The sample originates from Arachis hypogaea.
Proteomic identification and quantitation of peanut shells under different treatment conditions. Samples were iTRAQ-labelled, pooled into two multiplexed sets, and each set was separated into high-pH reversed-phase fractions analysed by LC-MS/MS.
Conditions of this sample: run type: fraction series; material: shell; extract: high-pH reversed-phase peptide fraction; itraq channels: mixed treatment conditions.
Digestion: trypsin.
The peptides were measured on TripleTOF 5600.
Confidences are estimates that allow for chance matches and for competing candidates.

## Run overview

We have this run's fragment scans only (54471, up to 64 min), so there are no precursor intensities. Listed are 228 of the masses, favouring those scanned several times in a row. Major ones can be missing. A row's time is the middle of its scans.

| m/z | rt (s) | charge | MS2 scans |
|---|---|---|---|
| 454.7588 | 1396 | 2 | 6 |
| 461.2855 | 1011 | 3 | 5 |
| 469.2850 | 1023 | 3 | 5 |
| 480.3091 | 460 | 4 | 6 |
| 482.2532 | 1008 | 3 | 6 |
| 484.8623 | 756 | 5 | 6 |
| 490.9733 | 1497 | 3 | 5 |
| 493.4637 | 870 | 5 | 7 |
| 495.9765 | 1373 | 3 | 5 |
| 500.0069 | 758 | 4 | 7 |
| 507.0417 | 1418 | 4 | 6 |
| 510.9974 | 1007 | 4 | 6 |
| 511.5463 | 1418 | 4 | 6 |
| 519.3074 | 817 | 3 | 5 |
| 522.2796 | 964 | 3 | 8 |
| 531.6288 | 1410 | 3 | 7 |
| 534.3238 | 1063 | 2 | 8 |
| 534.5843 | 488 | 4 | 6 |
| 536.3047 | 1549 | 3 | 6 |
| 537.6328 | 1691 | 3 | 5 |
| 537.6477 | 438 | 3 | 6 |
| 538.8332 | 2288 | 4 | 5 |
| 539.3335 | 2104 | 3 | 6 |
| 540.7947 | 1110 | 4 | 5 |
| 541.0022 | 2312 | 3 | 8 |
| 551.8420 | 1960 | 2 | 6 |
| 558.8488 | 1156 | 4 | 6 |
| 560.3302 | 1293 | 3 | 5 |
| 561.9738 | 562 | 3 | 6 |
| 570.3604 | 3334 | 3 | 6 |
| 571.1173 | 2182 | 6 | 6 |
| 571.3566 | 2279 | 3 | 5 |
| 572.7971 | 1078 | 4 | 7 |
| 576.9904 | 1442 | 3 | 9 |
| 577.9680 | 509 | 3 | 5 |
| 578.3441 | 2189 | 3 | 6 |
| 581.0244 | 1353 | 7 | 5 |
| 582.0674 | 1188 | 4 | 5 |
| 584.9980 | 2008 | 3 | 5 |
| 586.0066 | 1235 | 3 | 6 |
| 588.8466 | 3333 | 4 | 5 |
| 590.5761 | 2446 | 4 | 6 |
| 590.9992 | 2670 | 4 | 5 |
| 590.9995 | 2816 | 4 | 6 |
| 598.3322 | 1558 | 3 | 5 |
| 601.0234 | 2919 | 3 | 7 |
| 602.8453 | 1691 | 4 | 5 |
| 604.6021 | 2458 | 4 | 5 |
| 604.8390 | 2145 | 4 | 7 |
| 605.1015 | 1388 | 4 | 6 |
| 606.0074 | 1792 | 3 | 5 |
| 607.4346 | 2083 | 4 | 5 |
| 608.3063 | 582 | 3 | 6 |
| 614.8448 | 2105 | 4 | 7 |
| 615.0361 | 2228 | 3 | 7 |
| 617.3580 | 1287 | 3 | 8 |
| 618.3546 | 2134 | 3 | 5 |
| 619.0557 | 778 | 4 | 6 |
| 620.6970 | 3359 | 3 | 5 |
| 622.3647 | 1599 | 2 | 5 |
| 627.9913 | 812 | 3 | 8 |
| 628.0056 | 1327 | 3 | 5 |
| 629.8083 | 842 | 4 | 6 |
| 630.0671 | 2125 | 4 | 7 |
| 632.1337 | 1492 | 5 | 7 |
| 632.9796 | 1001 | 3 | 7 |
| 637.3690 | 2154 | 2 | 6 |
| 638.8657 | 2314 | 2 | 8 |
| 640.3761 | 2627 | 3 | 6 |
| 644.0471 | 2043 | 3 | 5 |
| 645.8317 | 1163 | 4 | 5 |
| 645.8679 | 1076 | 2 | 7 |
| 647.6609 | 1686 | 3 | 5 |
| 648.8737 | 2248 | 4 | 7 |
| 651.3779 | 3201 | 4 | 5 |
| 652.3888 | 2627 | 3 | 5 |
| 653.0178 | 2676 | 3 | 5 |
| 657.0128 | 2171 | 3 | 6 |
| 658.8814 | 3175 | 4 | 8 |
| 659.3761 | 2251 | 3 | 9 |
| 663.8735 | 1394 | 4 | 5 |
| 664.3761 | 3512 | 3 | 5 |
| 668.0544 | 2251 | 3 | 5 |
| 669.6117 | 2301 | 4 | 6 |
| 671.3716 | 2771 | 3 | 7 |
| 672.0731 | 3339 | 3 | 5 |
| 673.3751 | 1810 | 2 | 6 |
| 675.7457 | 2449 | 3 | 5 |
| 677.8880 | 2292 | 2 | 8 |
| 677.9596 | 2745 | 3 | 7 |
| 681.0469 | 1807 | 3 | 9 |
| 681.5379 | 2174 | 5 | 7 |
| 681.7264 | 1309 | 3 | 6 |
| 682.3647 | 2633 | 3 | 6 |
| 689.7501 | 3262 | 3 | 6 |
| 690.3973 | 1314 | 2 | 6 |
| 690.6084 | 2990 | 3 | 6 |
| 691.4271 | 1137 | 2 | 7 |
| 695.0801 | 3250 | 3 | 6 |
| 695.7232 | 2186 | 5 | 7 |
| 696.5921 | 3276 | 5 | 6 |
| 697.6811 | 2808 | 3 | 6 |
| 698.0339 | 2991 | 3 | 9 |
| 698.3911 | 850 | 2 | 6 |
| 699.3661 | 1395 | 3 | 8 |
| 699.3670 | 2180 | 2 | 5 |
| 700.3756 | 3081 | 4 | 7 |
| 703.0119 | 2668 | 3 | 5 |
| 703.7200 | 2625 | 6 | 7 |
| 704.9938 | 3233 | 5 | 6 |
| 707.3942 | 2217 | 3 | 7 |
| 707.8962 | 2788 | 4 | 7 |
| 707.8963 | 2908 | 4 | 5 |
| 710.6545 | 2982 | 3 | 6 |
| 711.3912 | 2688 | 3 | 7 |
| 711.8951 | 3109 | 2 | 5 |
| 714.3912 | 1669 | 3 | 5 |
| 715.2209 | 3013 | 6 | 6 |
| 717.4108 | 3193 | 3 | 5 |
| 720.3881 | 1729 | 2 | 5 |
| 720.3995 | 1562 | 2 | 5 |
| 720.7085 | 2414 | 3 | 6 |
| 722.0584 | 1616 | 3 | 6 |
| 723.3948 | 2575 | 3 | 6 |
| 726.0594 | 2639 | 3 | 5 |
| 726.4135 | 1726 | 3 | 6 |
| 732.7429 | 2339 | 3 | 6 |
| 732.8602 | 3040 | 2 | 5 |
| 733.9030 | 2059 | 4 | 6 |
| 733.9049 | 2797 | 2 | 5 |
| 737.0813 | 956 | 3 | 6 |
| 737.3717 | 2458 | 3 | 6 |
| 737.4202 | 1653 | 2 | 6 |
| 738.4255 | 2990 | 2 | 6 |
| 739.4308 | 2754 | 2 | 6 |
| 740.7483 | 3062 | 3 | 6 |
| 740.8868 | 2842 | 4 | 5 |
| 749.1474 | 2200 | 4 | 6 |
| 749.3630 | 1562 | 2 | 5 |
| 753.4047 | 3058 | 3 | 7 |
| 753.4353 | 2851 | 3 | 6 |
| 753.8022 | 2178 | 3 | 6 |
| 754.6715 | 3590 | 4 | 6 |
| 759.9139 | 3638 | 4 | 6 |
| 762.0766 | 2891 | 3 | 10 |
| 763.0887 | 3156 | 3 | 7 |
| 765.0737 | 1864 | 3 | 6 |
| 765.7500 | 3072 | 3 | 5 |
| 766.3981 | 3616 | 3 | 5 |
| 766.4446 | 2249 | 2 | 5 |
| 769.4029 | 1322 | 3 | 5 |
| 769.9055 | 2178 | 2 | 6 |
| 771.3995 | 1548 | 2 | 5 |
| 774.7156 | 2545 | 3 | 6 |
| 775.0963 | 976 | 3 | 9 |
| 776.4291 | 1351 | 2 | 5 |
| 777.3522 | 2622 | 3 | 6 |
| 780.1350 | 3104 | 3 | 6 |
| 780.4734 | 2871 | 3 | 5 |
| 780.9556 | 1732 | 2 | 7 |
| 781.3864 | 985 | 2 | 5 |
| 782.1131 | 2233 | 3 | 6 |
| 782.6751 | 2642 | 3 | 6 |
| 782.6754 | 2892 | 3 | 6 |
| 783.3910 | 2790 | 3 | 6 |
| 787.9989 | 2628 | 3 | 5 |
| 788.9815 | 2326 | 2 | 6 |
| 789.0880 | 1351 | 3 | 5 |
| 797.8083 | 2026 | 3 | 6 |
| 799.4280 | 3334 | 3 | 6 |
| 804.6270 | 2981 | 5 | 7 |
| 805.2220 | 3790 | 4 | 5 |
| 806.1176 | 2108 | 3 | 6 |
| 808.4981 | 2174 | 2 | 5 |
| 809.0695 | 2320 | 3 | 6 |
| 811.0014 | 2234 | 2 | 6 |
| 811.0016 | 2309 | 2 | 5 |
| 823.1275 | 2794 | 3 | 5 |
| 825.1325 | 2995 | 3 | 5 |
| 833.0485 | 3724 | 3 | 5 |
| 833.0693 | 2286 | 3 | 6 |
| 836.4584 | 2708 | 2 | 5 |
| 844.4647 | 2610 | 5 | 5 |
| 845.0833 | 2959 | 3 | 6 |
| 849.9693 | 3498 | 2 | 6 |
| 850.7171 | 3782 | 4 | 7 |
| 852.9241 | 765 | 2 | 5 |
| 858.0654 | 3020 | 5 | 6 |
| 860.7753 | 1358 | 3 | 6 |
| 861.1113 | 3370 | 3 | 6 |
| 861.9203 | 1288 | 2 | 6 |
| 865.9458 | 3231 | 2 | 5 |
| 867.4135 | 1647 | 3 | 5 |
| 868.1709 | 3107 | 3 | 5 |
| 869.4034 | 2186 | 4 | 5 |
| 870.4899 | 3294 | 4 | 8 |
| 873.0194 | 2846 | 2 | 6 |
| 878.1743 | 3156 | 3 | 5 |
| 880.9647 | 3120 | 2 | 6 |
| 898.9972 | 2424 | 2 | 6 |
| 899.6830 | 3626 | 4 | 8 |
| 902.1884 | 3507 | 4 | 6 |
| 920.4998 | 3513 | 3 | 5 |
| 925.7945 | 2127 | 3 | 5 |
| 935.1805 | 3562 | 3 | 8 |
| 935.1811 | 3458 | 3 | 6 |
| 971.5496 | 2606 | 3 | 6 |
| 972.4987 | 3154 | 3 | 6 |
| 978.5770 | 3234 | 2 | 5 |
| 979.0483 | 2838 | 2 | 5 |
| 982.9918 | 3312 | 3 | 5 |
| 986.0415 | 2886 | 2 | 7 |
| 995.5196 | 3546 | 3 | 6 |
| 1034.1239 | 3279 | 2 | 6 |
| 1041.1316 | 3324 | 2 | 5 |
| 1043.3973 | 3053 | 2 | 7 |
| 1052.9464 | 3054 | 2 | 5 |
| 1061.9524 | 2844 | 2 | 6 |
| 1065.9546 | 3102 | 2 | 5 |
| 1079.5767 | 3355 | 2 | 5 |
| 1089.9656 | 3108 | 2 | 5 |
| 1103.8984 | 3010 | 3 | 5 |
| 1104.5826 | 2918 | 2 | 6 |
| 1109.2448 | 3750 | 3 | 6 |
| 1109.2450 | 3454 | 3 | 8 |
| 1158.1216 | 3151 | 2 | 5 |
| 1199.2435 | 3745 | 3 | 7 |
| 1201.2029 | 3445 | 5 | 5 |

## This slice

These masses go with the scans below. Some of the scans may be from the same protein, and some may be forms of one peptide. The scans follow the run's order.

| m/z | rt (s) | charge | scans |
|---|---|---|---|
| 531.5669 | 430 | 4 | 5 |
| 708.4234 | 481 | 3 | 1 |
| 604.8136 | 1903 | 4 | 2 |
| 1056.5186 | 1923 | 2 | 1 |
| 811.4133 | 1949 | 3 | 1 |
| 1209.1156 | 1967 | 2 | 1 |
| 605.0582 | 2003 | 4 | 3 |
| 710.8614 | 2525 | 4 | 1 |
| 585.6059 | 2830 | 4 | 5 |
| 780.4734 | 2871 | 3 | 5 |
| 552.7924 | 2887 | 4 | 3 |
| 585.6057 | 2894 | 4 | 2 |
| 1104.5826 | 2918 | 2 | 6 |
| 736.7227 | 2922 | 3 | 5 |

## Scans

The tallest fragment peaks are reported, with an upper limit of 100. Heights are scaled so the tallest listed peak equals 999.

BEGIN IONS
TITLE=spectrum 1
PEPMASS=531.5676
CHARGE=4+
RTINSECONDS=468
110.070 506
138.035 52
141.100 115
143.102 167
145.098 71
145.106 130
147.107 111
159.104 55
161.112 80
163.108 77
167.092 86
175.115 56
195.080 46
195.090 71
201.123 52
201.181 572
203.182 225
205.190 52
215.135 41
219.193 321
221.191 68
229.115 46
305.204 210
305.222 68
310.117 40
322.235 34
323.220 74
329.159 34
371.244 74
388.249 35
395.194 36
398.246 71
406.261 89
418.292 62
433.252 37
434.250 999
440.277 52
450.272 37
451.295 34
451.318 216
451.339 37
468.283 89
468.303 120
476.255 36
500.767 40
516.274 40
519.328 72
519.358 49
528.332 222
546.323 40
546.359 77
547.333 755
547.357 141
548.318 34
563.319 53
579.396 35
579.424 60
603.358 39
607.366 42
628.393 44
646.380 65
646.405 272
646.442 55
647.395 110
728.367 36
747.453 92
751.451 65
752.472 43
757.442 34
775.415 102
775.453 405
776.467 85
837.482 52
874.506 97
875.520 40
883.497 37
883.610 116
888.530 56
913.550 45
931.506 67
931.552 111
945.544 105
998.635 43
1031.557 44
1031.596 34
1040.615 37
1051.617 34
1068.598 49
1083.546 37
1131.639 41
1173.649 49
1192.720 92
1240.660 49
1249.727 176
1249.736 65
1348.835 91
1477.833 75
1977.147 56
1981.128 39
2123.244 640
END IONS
Best candidate: (+304.21)-ELVEVGHGDK(+304.21)K(+304.21)
Confidence: 99%
Alternative assignments: n/a
From: Lipoxygenase (Ahy_B09g095845, A0A444XH89)
Peak assignments: 110.070 (Imm-H) | 398.246 (y5+++) | 406.261 (a1) | 434.250 (b1) | 450.272 (y7+++) | 451.318 (y1) | 519.328 (y4-H2O++) | 528.332 (y4++) | 547.333 (b2) | 563.319 (b8++) | 628.393 (b3-H2O) | 646.405 (b3) | 747.453 (a4) | 757.442 (b4-H2O) | 775.453 (b4) | 874.506 (b5) | 883.610 (y2) | 931.552 (b6) | 998.635 (y3) | 1068.598 (b7) | 1192.720 (y5) | 1240.660 (b9) | 1249.736 (y6) | 1348.835 (y7) | 1477.833 (y8) | 2123.244 (precursor)

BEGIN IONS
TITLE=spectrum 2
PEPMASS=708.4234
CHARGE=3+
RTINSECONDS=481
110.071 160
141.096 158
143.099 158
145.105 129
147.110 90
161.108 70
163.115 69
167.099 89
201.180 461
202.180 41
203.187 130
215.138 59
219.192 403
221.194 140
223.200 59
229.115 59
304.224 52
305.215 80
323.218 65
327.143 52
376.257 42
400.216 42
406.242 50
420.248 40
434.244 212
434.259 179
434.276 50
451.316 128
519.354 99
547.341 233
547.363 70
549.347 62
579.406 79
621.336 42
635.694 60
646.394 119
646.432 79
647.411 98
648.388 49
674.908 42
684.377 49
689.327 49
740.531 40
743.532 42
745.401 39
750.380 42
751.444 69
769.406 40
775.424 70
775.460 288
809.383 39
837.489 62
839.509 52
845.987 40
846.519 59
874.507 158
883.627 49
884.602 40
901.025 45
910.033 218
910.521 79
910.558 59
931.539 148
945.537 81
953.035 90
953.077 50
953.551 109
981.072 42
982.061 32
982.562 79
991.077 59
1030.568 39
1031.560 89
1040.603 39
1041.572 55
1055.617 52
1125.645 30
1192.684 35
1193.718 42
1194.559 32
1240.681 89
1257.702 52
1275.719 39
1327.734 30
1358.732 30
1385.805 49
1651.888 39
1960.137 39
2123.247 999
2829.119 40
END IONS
The same neutral mass as scan 1, at another charge and at about the same time. Recurring here: scan 1's b1, b2, b4, b5, b6, y1 and y2.
Best candidate: (+304.21)-ELVEVGHGDK(+304.21)K(+304.21)
Confidence: 99%
Alternative assignments: n/a
From: Lipoxygenase (Ahy_B09g095845, A0A444XH89)
Peak assignments: 110.071 (Imm-H) | 305.215 (tag ion) | 434.259 (b1) | 451.316 (y1) | 519.354 (a2) | 547.341 (b2) | 674.908 (y7++) | 775.460 (b4) | 874.507 (b5) | 883.627 (y2) | 931.539 (b6)

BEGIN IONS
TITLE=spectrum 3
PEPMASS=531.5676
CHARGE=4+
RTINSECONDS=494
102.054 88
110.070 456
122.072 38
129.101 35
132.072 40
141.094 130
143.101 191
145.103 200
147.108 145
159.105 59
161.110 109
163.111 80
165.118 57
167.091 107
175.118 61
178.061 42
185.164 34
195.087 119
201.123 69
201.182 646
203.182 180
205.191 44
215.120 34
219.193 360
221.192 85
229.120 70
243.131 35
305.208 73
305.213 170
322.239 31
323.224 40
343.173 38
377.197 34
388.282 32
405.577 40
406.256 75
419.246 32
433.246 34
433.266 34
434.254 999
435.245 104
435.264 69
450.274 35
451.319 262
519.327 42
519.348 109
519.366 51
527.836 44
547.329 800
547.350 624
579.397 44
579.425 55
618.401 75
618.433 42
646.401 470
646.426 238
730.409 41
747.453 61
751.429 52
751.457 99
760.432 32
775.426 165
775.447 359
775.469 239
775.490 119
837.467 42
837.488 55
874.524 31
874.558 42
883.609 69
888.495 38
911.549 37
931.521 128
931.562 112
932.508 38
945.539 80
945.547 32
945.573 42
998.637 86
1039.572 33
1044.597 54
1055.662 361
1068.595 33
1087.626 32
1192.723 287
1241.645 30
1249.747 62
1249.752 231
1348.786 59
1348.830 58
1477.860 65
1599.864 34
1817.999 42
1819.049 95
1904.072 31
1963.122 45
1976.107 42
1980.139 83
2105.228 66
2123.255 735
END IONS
Same precursor as scan 1 and at about the same time. Shared peaks include scan 1's y1, y2, y3, y5, y6, y7, y7+++ and y8.
Best candidate: (+304.21)-ELVEVGHGDK(+304.21)K(+304.21)
Confidence: 99%
Alternative assignments: n/a
From: Lipoxygenase (Ahy_B09g095845, A0A444XH89)
Peak assignments: 102.054 (Imm-E) | 110.070 (Imm-H) | 305.213 (tag ion) | 406.256 (a1) | 434.254 (b1) | 450.274 (y7+++) | 451.319 (y1) | 519.327 (y4-H2O++) | 519.348 (a2) | 547.329 (b2) | 618.401 (a3) | 646.401 (b3) | 747.453 (a4) | 775.447 (b4) | 874.524 (b5) | 883.609 (y2) | 998.637 (y3) | 1055.662 (y4) | 1068.595 (b7) | 1192.723 (y5) | 1249.747 (y6) | 1348.830 (y7) | 1477.860 (y8) | 2123.255 (precursor)

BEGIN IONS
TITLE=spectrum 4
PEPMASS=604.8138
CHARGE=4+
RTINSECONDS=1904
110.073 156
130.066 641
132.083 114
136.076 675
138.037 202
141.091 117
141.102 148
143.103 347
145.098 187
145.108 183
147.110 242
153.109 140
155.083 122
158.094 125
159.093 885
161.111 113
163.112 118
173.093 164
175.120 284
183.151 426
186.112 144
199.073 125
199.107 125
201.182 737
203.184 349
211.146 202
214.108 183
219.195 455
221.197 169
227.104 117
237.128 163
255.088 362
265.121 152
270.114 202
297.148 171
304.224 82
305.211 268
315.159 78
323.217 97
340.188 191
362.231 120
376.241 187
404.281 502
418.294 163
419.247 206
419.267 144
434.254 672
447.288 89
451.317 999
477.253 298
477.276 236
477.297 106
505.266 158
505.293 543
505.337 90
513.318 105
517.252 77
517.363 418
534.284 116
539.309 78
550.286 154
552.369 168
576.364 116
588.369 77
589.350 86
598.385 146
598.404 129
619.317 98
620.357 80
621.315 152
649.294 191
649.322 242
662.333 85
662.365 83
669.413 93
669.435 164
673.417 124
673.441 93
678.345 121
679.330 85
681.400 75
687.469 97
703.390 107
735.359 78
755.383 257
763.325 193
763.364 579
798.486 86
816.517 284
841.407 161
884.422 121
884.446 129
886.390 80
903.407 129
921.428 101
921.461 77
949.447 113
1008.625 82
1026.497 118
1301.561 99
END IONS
Best candidate: (+304.21)-GDGDNWTADTAPIEAFK(+304.21)
Confidence: 99%
Alternative assignments: n/a
From: Lipoxygenase (Ahy_B09g095845, A0A444XH89)
Peak assignments: 159.093 (Imm-W) | 305.211 (tag ion) | 362.231 (b1) | 451.317 (y1) | 477.253 (b2) | 534.284 (b3) | 598.385 (y2) | 621.315 (a4) | 649.322 (b4) | 669.413 (y3) | 735.359 (a5) | 763.364 (b5) | 921.428 (a6) | 949.447 (b6)

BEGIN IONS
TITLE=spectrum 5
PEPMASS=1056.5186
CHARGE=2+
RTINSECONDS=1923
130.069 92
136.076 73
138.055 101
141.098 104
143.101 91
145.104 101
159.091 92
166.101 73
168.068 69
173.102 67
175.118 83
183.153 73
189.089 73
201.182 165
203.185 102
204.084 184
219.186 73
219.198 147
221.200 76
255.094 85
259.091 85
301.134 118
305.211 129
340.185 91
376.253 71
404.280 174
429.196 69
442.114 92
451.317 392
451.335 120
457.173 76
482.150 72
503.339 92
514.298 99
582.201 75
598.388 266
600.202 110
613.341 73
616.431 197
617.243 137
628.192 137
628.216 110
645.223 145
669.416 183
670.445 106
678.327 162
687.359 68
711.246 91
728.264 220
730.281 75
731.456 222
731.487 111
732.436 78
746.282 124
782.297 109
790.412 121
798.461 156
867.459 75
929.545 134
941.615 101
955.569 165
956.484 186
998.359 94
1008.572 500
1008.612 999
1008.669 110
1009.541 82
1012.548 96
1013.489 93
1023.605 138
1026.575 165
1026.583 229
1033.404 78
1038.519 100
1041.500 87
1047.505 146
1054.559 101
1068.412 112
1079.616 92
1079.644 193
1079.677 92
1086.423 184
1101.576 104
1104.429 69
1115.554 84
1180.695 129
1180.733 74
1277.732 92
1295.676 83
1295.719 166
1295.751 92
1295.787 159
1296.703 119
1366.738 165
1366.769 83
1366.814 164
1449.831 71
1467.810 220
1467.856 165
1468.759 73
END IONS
Compared with scan 4, the neutral mass is about 304.20 Da lighter. Recurring here: that scan's y1, y2 and y3.
Best candidate: GDGDNWTADTAPIEAFK(+304.21)
Confidence: 99%
Alternative assignments: n/a
From: Lipoxygenase (Ahy_B09g095845, A0A444XH89)
Peak assignments: 159.091 (Imm-W) | 305.211 (tag ion) | 340.185 (int. PIE) | 442.114 (b5-NH3) | 451.317 (y1) | 598.388 (y2) | 628.192 (b6-NH3) | 645.223 (b6) | 669.416 (y3) | 728.264 (b7-H2O) | 746.282 (b7) | 798.461 (y4) | 1008.612 (y6) | 1033.404 (b10) | 1047.505 (precursor-H2O++) | 1079.644 (y7) | 1086.423 (b11-H2O) | 1104.429 (b11) | 1180.695 (y8) | 1295.719 (y9) | 1366.738 (y10) | 1467.810 (y11)

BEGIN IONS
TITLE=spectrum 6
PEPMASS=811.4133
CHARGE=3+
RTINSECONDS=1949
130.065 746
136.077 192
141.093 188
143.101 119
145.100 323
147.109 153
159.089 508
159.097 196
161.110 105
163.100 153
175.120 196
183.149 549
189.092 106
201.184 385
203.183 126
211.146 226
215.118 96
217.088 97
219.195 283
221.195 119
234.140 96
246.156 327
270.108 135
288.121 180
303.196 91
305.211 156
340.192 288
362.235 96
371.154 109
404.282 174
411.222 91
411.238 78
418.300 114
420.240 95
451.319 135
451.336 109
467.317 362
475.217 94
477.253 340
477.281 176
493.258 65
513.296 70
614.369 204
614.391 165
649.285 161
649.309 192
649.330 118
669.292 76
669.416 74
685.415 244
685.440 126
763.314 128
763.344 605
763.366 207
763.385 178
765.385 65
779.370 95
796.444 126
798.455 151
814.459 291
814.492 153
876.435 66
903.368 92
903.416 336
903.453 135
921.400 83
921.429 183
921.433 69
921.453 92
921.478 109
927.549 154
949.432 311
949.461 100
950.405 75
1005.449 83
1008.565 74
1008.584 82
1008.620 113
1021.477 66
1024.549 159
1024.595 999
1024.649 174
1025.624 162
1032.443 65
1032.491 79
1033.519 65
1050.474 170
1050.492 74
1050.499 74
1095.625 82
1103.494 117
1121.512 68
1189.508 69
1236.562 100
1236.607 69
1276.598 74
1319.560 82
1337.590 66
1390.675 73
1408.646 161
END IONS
Best candidate: none found

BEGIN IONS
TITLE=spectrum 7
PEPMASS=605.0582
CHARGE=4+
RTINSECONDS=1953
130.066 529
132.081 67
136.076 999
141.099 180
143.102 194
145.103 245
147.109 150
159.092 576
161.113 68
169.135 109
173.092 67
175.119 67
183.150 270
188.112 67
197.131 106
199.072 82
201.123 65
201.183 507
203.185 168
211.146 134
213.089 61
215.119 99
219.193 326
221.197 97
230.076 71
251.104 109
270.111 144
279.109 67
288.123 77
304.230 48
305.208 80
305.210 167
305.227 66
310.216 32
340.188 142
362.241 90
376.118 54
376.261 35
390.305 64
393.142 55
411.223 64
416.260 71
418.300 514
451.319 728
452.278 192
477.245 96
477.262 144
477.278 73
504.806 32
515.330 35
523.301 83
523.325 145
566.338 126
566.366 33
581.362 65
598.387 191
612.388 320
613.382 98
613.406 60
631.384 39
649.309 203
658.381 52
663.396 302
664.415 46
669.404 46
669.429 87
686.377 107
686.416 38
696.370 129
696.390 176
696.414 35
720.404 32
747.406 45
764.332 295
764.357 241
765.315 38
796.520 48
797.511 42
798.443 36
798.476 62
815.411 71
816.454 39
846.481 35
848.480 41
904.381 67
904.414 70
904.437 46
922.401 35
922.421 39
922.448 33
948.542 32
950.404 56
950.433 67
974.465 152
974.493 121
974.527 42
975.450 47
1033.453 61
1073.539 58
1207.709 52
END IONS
Against scan 4, the neutral mass is about 0.98 Da heavier. Recurring here: that scan's b1, b2, b4, y1, y2 and y3. Moved by the same mass: scan 4's b5 to 764.332, b6 to 950.404.
Best candidate: (+304.21)-GDGDN(+0.98)WTADTAPIEAFK(+304.21)
Confidence: 99%
Alternative assignments: n/a
From: Lipoxygenase (Ahy_B09g095845, A0A444XH89)
Peak assignments: 159.092 (Imm-W) | 305.210 (tag ion) | 340.188 (int. PIE) | 362.241 (b1) | 411.223 (int. APIE) | 451.319 (y1) | 477.262 (b2) | 504.806 (y6++) | 581.362 (y2-NH3) | 598.387 (y2) | 649.309 (b4) | 669.429 (y3) | 764.332 (b5) | 798.476 (y4) | 922.421 (a6) | 950.404 (b6) | 1033.453 (b7-H2O)

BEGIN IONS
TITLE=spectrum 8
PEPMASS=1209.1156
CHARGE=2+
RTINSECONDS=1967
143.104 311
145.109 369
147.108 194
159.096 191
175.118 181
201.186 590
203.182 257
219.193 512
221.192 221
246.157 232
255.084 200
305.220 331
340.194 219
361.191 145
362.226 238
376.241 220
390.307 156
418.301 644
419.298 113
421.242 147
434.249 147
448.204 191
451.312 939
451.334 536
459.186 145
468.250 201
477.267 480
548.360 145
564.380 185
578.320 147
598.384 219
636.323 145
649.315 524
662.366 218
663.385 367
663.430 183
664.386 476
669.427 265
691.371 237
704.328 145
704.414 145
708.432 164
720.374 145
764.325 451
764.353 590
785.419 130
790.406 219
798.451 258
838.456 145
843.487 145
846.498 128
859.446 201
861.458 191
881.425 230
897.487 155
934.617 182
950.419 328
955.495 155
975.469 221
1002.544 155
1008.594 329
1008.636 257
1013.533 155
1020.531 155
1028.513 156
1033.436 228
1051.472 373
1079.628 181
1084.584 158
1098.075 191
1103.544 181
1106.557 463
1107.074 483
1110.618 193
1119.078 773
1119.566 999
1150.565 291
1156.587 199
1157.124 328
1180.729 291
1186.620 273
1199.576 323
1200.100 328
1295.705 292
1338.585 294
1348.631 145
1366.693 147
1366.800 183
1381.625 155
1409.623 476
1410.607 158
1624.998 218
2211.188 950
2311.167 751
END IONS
Same neutral mass as scan 7, in a different charge state and at about the same time. Recurring here: scan 7's b2, b4, b5, b6, y1, y2 and y3.
Best candidate: (+304.21)-GDGDN(+0.98)WTADTAPIEAFK(+304.21)
Confidence: 99%
Alternative assignments: n/a
From: Lipoxygenase (Ahy_B09g095845, A0A444XH89)
Peak assignments: 451.312 (y1) | 477.267 (b2) | 598.384 (y2) | 649.315 (b4) | 669.427 (y3) | 764.325 (b5) | 798.451 (y4) | 950.419 (b6) | 1008.594 (y6) | 1028.513 (y16++) | 1033.436 (b7-H2O) | 1051.472 (b7) | 1079.628 (y7) | 1200.100 (precursor-H2O++) | 1295.705 (y9) | 1338.585 (b10) | 1381.625 (a11) | 1409.623 (b11)

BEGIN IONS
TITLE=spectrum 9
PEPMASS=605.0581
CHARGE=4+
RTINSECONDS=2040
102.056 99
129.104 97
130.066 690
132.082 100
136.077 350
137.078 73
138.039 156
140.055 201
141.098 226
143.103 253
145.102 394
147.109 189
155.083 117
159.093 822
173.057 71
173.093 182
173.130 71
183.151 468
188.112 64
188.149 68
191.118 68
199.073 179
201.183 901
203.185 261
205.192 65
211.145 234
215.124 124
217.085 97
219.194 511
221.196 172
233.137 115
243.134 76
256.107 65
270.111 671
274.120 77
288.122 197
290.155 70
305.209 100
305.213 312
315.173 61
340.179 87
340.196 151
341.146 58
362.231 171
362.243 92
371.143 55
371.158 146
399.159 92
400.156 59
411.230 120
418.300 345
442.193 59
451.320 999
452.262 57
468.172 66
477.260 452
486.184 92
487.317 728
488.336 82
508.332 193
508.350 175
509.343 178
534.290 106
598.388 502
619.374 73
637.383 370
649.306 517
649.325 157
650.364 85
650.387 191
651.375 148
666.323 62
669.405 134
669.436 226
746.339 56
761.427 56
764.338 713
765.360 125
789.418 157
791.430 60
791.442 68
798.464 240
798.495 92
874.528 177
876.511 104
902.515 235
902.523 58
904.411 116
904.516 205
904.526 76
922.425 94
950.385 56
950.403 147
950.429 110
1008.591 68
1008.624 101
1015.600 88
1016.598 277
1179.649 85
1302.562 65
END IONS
Same precursor as scan 7. Shared peaks include that scan's b2, b4, b5, y1, y2, y3 and y4.
Best candidate: (+304.21)-GDGDN(+0.98)WTADTAPIEAFK(+304.21)
Confidence: 99%
Alternative assignments: n/a
From: Lipoxygenase (Ahy_B09g095845, A0A444XH89)
Peak assignments: 102.056 (Imm-E) | 159.093 (Imm-W) | 270.111 (int. TAD-H2O) | 288.122 (int. TAD) | 305.213 (tag ion) | 362.231 (b1) | 451.320 (y1) | 477.260 (b2) | 534.290 (b3) | 598.388 (y2) | 649.306 (b4) | 669.436 (y3) | 746.339 (b5-H2O) | 764.338 (b5) | 798.464 (y4) | 922.425 (a6) | 950.429 (b6) | 1008.591 (y6)

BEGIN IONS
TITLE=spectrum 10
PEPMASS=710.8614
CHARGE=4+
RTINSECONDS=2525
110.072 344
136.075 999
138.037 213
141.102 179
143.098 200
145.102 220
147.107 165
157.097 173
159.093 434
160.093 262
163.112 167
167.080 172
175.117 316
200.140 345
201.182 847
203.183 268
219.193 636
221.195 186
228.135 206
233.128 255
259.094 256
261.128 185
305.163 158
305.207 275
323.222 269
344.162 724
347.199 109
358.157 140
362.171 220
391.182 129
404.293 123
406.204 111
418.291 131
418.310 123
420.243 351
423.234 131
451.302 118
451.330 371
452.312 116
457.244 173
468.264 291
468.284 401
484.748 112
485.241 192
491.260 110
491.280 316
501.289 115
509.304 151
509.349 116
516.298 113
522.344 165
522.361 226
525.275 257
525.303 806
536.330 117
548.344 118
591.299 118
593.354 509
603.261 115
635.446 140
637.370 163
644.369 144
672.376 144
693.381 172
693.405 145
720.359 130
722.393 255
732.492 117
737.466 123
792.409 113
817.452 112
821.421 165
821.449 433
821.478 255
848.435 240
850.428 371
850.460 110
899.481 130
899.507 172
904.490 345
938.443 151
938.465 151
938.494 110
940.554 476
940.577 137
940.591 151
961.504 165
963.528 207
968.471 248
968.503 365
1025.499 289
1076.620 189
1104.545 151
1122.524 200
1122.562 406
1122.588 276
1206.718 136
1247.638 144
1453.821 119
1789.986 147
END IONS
Best candidate: (+304.21)-YGPAQM(+15.99)PYTLLYPSSEEGLTFR
Confidence: 99%
Alternative assignments: n/a
From: Lipoxygenase (Ahy_B09g095845, A0A444XH89)
Peak assignments: 136.075 (Imm-Y) | 175.117 (y1) | 305.163 (y2-NH3) | 344.162 (int. PYT-H2O) | 362.171 (int. PYT) | 406.204 (y3-NH3) | 423.234 (y3) | 468.284 (b1) | 525.303 (b2) | 693.381 (b4) | 722.393 (y6) | 821.449 (b5) | 904.490 (b6-CH4SO) | 938.465 (y8) | 968.471 (b6) | 1025.499 (y9) | 1104.545 (y10-H2O) | 1122.524 (y10)

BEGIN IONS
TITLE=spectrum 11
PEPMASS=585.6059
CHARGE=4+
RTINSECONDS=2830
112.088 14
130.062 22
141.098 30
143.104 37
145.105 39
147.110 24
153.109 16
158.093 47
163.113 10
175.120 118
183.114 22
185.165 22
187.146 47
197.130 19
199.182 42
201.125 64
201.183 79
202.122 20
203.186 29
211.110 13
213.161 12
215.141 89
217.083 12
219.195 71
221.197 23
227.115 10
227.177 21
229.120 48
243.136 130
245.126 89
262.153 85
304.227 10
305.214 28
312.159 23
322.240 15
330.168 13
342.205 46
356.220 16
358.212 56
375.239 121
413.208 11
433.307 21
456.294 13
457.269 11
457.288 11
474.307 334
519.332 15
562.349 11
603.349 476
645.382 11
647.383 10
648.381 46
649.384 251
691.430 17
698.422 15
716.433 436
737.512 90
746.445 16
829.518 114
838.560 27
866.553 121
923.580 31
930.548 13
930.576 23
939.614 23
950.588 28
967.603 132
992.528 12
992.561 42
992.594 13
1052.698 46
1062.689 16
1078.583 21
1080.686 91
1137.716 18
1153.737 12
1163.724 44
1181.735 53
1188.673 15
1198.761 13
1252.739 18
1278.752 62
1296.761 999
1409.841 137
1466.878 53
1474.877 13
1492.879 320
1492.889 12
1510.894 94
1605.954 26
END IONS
Best candidate: (+304.21)-K(+304.21)ETLTDLTIIEVLSR
Confidence: 99%
Alternative assignments: n/a
From: Lipoxygenase (Ahy_B09g095845, A0A444XH89)
Peak assignments: 112.088 (Imm-R-NH3) | 158.093 (y1-NH3) | 175.120 (y1) | 183.114 (int. LS-H2O) | 185.165 (int. VL-CO) | 187.146 (int. TL-CO) | 197.130 (int. TL-H2O) | 199.182 (int. II-CO) | 201.125 (int. LS) | 213.161 (int. VL) | 215.141 (int. TL) | 217.083 (int. TD) | 227.177 (int. II) | 229.120 (int. DL) | 243.136 (int. IE) | 245.126 (y2-NH3) | 262.153 (y2) | 305.214 (tag ion) | 330.168 (int. LTD) | 342.205 (int. IEV) | 356.220 (int. IIE) | 358.212 (y3-NH3) | 375.239 (y3) | 456.294 (y4-H2O) | 457.269 (y4-NH3) | 474.307 (y4) | 603.349 (y5) | 698.422 (y6-H2O) | 716.433 (y6) | 737.512 (b1) | 829.518 (y7) | 838.560 (a2) | 866.553 (b2) | 930.548 (y8) | 939.614 (a3) | 950.588 (b3-NH3) | 967.603 (b3) | 1052.698 (a4) | 1062.689 (b4-H2O) | 1080.686 (b4) | 1153.737 (a5) | 1163.724 (b5-H2O) | 1181.735 (b5) | 1278.752 (b6-H2O) | 1296.761 (b6) | 1409.841 (b7) | 1492.879 (b8-H2O) | 1510.894 (b8) | 1605.954 (b9-H2O)

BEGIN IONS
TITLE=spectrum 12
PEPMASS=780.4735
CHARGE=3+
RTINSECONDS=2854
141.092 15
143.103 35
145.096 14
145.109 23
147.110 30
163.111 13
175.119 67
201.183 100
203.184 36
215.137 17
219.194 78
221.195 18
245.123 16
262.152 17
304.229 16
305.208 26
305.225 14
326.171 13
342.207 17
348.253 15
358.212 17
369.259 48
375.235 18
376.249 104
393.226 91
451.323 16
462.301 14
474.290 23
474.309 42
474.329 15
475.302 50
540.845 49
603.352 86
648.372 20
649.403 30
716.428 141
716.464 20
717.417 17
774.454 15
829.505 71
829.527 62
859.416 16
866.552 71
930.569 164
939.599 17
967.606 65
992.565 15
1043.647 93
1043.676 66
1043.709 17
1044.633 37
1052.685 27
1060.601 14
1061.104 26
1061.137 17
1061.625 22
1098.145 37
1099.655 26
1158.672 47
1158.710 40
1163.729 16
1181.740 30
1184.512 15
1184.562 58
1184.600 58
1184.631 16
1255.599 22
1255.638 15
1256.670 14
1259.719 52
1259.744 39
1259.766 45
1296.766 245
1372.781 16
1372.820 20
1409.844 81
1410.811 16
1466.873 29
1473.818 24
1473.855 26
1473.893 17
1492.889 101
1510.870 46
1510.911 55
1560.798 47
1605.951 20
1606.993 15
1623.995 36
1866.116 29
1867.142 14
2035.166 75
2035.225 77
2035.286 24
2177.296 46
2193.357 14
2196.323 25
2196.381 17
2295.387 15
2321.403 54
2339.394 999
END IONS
Same neutral mass as scan 11, in a different charge state and at about the same time. Recurring here: that scan's y1, y2, y3, y4, y5, y6, y7 and y8.
Best candidate: (+304.21)-K(+304.21)ETLTDLTIIEVLSR
Confidence: 99%
Alternative assignments: n/a
From: Lipoxygenase (Ahy_B09g095845, A0A444XH89)
Peak assignments: 175.119 (y1) | 245.123 (y2-NH3) | 262.152 (y2) | 358.212 (y3-NH3) | 369.259 (b1++) | 375.235 (y3) | 474.309 (y4) | 475.302 (b3-H2O++) | 540.845 (b4++) | 603.352 (y5) | 716.428 (y6) | 774.454 (precursor-H2O+++) | 829.505 (y7) | 866.552 (b2) | 930.569 (y8) | 939.599 (a3) | 967.606 (b3) | 1043.647 (y9) | 1158.672 (y10) | 1163.729 (b5-H2O) | 1181.740 (b5) | 1259.719 (y11) | 1296.766 (b6) | 1372.820 (y12) | 1409.844 (b7) | 1473.855 (y13) | 1492.889 (b8-H2O) | 1510.911 (b8) | 1605.951 (b9-H2O) | 1623.995 (b9) | 1866.116 (b11) | 2339.394 (precursor)

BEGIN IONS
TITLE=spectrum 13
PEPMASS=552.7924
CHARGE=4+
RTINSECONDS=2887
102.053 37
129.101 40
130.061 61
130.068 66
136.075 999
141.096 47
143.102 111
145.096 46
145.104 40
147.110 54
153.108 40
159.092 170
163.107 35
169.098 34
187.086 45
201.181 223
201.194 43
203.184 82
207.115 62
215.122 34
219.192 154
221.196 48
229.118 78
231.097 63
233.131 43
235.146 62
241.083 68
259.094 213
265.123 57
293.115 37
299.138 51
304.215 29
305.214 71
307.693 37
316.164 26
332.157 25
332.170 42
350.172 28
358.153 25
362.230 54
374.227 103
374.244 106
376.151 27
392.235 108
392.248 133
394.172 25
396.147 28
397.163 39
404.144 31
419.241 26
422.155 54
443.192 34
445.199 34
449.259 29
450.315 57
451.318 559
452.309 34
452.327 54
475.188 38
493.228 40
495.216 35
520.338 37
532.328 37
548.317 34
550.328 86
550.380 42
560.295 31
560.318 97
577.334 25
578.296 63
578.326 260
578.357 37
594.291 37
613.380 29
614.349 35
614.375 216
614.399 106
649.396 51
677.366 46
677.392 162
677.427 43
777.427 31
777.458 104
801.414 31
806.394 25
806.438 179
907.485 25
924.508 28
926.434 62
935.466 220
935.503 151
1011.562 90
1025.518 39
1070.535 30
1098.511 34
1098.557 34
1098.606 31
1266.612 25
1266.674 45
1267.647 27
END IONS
Best candidate: (+304.21)-SWVEEYVSFYYK(+304.21)
Confidence: 99%
Alternative assignments: n/a
From: Lipoxygenase (Ahy_B09g095845, A0A444XH89)
Peak assignments: 136.075 (Imm-Y) | 159.092 (Imm-W) | 229.118 (int. VE) | 231.097 (int. EE-CO) | 241.083 (int. EE-H2O) | 259.094 (int. EE) | 293.115 (int. EY) | 305.214 (tag ion) | 307.693 (y2++) | 350.172 (int. YVS) | 392.248 (b1) | 404.144 (int. EEY-H2O) | 422.155 (int. EEY) | 451.318 (y1) | 550.328 (a2) | 560.318 (b2-H2O) | 578.326 (b2) | 614.375 (y2) | 649.396 (a3) | 677.392 (b3) | 777.458 (y3) | 806.438 (b4) | 907.485 (y4-NH3) | 924.508 (y4) | 935.466 (b5) | 1011.562 (y5) | 1098.557 (b6) | 1266.612 (b8-H2O)

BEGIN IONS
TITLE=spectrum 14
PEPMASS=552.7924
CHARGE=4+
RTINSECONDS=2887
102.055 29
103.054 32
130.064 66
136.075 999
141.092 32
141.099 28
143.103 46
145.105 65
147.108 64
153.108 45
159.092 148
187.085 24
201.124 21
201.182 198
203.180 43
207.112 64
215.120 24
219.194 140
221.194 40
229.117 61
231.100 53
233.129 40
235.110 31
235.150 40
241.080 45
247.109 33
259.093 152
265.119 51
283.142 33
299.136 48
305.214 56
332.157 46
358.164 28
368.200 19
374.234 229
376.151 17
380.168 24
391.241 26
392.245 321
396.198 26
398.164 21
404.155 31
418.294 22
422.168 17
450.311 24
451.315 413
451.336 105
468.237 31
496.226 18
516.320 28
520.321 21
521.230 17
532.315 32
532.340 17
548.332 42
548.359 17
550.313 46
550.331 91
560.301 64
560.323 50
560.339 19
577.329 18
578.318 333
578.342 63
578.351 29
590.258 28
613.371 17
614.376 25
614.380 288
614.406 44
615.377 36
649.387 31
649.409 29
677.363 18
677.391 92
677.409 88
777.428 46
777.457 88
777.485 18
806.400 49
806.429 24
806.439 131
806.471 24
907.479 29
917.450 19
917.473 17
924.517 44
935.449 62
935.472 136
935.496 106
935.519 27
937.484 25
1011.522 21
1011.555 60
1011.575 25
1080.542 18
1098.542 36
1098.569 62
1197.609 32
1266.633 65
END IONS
Same precursor as scan 13 and at about the same time. Recurring here: that scan's b4, b5, b6, y1, y2, y3, y4 and y5.
Best candidate: (+304.21)-SWVEEYVSFYYK(+304.21)
Confidence: 99%
Alternative assignments: n/a
From: Lipoxygenase (Ahy_B09g095845, A0A444XH89)
Peak assignments: 102.055 (Imm-E) | 136.075 (Imm-Y) | 159.092 (Imm-W) | 201.124 (int. VE-CO) | 207.112 (int. SF-CO) | 229.117 (int. VE) | 235.110 (int. SF) | 241.080 (int. EE-H2O) | 259.093 (int. EE) | 305.214 (tag ion) | 358.164 (int. VEE) | 392.245 (b1) | 451.315 (y1) | 550.331 (a2) | 560.323 (b2-H2O) | 578.318 (b2) | 614.380 (y2) | 649.387 (a3) | 677.391 (b3) | 777.457 (y3) | 806.439 (b4) | 907.479 (y4-NH3) | 917.473 (b5-H2O) | 924.517 (y4) | 935.472 (b5) | 1011.555 (y5) | 1080.542 (b6-H2O) | 1098.542 (b6) | 1197.609 (b7) | 1266.633 (b8-H2O)

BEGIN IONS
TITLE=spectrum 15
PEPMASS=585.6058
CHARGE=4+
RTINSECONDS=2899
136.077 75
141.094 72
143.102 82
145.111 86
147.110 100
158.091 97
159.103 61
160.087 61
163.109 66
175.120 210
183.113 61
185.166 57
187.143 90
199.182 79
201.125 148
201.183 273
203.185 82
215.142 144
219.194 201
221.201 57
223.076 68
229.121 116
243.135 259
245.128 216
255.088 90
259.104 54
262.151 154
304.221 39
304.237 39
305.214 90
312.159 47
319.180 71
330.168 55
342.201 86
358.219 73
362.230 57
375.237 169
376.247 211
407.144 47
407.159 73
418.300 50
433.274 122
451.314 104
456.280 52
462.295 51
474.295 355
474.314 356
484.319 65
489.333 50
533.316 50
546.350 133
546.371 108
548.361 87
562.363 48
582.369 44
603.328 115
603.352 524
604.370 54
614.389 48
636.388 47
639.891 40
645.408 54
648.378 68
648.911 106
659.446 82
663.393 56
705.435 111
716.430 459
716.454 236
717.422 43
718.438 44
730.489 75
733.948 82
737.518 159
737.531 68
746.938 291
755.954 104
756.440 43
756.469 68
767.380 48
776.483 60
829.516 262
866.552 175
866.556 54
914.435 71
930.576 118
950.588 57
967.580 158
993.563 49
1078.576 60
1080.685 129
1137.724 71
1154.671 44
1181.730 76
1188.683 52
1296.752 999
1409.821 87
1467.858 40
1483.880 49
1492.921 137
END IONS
Same precursor as scan 11. Recurring here: that scan's b7, y1, y2, y3, y4, y5, y6 and y7.
Best candidate: (+304.21)-K(+304.21)ETLTDLTIIEVLSR
Confidence: 99%
Alternative assignments: n/a
From: Lipoxygenase (Ahy_B09g095845, A0A444XH89)
Peak assignments: 158.091 (y1-NH3) | 175.120 (y1) | 183.113 (int. LS-H2O) | 201.125 (int. LS) | 243.135 (int. IE) | 245.128 (y2-NH3) | 262.151 (y2) | 305.214 (tag ion) | 330.168 (int. LTD) | 342.201 (int. IEV) | 375.237 (y3) | 474.295 (y4) | 582.369 (b5-H2O++) | 603.352 (y5) | 639.891 (b6-H2O++) | 705.435 (b7++) | 716.430 (y6) | 737.518 (b1) | 746.938 (b8-H2O++) | 755.954 (b8++) | 829.516 (y7) | 866.556 (b2) | 930.576 (y8) | 950.588 (b3-NH3) | 1080.685 (b4) | 1181.730 (b5) | 1296.752 (b6) | 1409.821 (b7)

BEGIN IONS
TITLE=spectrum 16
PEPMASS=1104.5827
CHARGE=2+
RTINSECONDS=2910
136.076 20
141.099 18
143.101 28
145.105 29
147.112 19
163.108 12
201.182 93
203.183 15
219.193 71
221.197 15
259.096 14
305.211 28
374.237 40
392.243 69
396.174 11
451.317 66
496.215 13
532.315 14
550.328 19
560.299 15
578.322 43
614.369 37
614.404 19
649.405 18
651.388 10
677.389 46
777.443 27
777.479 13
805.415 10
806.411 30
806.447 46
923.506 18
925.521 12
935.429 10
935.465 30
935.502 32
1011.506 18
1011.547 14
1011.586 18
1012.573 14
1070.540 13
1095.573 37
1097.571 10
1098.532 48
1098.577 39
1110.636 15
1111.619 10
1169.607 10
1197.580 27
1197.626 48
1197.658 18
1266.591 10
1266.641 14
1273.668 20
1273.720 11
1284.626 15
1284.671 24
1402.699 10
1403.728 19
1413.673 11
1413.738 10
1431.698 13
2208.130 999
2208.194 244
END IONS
Same neutral mass as scan 13, in a different charge state and at about the same time. The peaks in common include scan 13's b1, b2, b3, b4, b5, y1, y3 and y5.
Best candidate: (+304.21)-SWVEEYVSFYYK(+304.21)
Confidence: 99%
Alternative assignments: n/a
From: Lipoxygenase (Ahy_B09g095845, A0A444XH89)
Peak assignments: 136.076 (Imm-Y) | 305.211 (tag ion) | 392.243 (b1) | 451.317 (y1) | 550.328 (a2) | 578.322 (b2) | 649.405 (a3) | 677.389 (b3) | 777.443 (y3) | 806.447 (b4) | 935.465 (b5) | 1011.547 (y5) | 1070.540 (a6) | 1095.573 (precursor-H2O++) | 1098.532 (b6) | 1169.607 (a7) | 1197.626 (b7) | 1266.641 (b8-H2O) | 1273.668 (y7) | 1284.626 (b8) | 1402.699 (y8) | 1413.673 (b9-H2O) | 1431.698 (b9) | 2208.130 (precursor)

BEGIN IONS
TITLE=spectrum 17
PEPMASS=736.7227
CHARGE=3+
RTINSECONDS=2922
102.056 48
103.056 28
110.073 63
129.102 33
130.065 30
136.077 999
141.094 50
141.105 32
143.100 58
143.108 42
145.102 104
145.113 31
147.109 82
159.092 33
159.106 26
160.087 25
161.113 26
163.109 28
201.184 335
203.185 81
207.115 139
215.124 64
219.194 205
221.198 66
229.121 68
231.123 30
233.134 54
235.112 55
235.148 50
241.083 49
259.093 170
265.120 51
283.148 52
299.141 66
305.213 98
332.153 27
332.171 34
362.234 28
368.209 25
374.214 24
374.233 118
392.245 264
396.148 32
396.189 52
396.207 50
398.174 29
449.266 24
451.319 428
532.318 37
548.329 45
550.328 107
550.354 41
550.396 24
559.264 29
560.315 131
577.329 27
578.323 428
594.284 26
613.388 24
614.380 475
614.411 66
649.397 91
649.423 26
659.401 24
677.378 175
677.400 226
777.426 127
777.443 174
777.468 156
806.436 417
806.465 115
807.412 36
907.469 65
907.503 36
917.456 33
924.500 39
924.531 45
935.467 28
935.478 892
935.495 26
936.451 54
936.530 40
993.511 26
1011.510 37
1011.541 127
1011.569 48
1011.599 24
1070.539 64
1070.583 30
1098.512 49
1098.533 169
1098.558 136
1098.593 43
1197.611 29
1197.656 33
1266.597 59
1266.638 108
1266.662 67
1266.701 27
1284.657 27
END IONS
Same neutral mass as scan 16, in a different charge state and at about the same time. Recurring here: that scan's b3, b4, b5, b6, b7, y1, y3 and y5.
Best candidate: (+304.21)-SWVEEYVSFYYK(+304.21)
Confidence: 99%
Alternative assignments: n/a
From: Lipoxygenase (Ahy_B09g095845, A0A444XH89)
Peak assignments: 102.056 (Imm-E) | 136.077 (Imm-Y) | 159.092 (Imm-W) | 241.083 (int. EE-H2O) | 259.093 (int. EE) | 305.213 (tag ion) | 392.245 (b1) | 398.174 (int. SFY) | 451.319 (y1) | 550.328 (a2) | 560.315 (b2-H2O) | 578.323 (b2) | 614.380 (y2) | 649.397 (a3) | 677.400 (b3) | 777.443 (y3) | 806.436 (b4) | 807.412 (y10-NH3++) | 917.456 (b5-H2O) | 924.500 (y4) | 935.478 (b5) | 1011.541 (y5) | 1098.533 (b6) | 1197.611 (b7) | 1266.638 (b8-H2O) | 1284.657 (b8)

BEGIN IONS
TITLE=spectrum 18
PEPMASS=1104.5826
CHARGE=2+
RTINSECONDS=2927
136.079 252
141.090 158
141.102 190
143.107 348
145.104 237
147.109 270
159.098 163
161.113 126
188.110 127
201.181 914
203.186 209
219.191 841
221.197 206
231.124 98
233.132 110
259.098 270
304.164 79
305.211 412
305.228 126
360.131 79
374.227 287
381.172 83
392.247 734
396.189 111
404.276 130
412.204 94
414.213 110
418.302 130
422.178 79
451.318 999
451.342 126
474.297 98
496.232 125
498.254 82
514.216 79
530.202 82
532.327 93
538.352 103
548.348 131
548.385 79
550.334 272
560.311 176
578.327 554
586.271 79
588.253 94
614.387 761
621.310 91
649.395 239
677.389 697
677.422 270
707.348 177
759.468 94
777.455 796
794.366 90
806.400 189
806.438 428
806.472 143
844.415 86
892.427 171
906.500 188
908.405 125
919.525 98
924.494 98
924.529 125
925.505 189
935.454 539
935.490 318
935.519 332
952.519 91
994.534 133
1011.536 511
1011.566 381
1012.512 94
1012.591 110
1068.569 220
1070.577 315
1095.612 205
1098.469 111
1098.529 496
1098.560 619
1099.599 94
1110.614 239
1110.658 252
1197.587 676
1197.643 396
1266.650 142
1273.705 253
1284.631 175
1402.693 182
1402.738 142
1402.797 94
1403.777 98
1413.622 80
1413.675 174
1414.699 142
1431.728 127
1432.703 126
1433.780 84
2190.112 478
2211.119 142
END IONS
The same precursor as scan 16 and at about the same time. Recurring here: scan 16's b3, b4, b6, b8, b9, y1, y3 and y5.
Best candidate: (+304.21)-SWVEEYVSFYYK(+304.21)
Confidence: 99%
Alternative assignments: n/a
From: Lipoxygenase (Ahy_B09g095845, A0A444XH89)
Peak assignments: 305.211 (tag ion) | 392.247 (b1) | 451.318 (y1) | 550.334 (a2) | 560.311 (b2-H2O) | 578.327 (b2) | 614.387 (y2) | 649.395 (a3) | 677.389 (b3) | 777.455 (y3) | 806.438 (b4) | 906.500 (y4-H2O) | 924.529 (y4) | 935.490 (b5) | 994.534 (y5-NH3) | 1011.536 (y5) | 1098.529 (b6) | 1110.614 (y6) | 1197.587 (b7) | 1266.650 (b8-H2O) | 1284.631 (b8) | 1402.738 (y8) | 1413.675 (b9-H2O) | 1431.728 (b9)

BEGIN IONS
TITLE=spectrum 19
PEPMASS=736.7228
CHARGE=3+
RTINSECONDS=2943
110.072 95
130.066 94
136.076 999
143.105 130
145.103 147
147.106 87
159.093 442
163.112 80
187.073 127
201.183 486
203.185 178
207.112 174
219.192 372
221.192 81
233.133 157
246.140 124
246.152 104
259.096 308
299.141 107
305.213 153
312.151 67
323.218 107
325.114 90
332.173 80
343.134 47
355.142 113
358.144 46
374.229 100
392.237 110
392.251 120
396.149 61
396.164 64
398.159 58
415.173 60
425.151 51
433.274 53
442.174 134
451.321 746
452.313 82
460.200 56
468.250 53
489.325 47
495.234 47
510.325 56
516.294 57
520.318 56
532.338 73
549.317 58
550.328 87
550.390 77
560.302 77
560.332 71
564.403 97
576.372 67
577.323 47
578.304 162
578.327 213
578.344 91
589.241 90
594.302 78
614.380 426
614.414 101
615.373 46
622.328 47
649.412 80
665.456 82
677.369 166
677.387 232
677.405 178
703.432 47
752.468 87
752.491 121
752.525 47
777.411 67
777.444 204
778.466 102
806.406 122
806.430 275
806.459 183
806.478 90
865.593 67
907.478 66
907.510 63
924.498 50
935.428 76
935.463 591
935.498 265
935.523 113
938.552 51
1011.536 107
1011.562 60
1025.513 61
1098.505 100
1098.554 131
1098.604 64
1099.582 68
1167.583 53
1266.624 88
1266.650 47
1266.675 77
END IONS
Same precursor as scan 17 and at about the same time. Shared peaks include that scan's b4, b5, b6, y1, y2, y3, y4 and y5.
Best candidate: (+304.21)-SWVEEYVSFYYK(+304.21)
Confidence: 99%
Alternative assignments: n/a
From: Lipoxygenase (Ahy_B09g095845, A0A444XH89)
Peak assignments: 136.076 (Imm-Y) | 159.093 (Imm-W) | 305.213 (tag ion) | 392.251 (b1) | 451.321 (y1) | 550.328 (a2) | 578.327 (b2) | 614.380 (y2) | 677.387 (b3) | 777.444 (y3) | 806.430 (b4) | 907.478 (y4-NH3) | 924.498 (y4) | 935.463 (b5) | 1011.536 (y5) | 1098.554 (b6) | 1266.624 (b8-H2O)

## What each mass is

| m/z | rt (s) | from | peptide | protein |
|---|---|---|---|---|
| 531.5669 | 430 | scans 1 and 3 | (+304.21)-ELVEVGHGDK(+304.21)K(+304.21) | Lipoxygenase (A0A444XH89) |
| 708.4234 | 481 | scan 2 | (+304.21)-ELVEVGHGDK(+304.21)K(+304.21) | Lipoxygenase (A0A444XH89) |
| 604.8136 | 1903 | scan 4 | (+304.21)-GDGDNWTADTAPIEAFK(+304.21) | Lipoxygenase (A0A444XH89) |
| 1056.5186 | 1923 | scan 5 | GDGDNWTADTAPIEAFK(+304.21) | Lipoxygenase (A0A444XH89) |
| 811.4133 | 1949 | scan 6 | no label | - |
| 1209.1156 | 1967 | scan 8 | (+304.21)-GDGDN(+0.98)WTADTAPIEAFK(+304.21) | Lipoxygenase (A0A444XH89) |
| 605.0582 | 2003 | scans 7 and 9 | (+304.21)-GDGDN(+0.98)WTADTAPIEAFK(+304.21) | Lipoxygenase (A0A444XH89) |
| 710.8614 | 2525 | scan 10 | (+304.21)-YGPAQM(+15.99)PYTLLYPSSEEGLTFR | Lipoxygenase (A0A444XH89) |
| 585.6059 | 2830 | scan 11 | (+304.21)-K(+304.21)ETLTDLTIIEVLSR | Lipoxygenase (A0A444XH89) |
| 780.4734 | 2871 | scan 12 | (+304.21)-K(+304.21)ETLTDLTIIEVLSR | Lipoxygenase (A0A444XH89) |
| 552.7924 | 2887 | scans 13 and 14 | (+304.21)-SWVEEYVSFYYK(+304.21) | Lipoxygenase (A0A444XH89) |
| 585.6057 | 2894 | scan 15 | (+304.21)-K(+304.21)ETLTDLTIIEVLSR | Lipoxygenase (A0A444XH89) |
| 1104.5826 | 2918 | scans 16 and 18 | (+304.21)-SWVEEYVSFYYK(+304.21) | Lipoxygenase (A0A444XH89) |
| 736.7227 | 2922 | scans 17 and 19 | (+304.21)-SWVEEYVSFYYK(+304.21) | Lipoxygenase (A0A444XH89) |

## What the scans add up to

- Scans 1, 2, 3, 4, 5, 7, 8, 9, 10, 11, 12, 13, 14, 15, 16, 17, 18 and 19: 5 peptides of Lipoxygenase (Ahy_B09g095845, A0A444XH89). These scans cover residues 651-662, 679-689, 770-784, 796-812 and 838-859 of its 867 residues.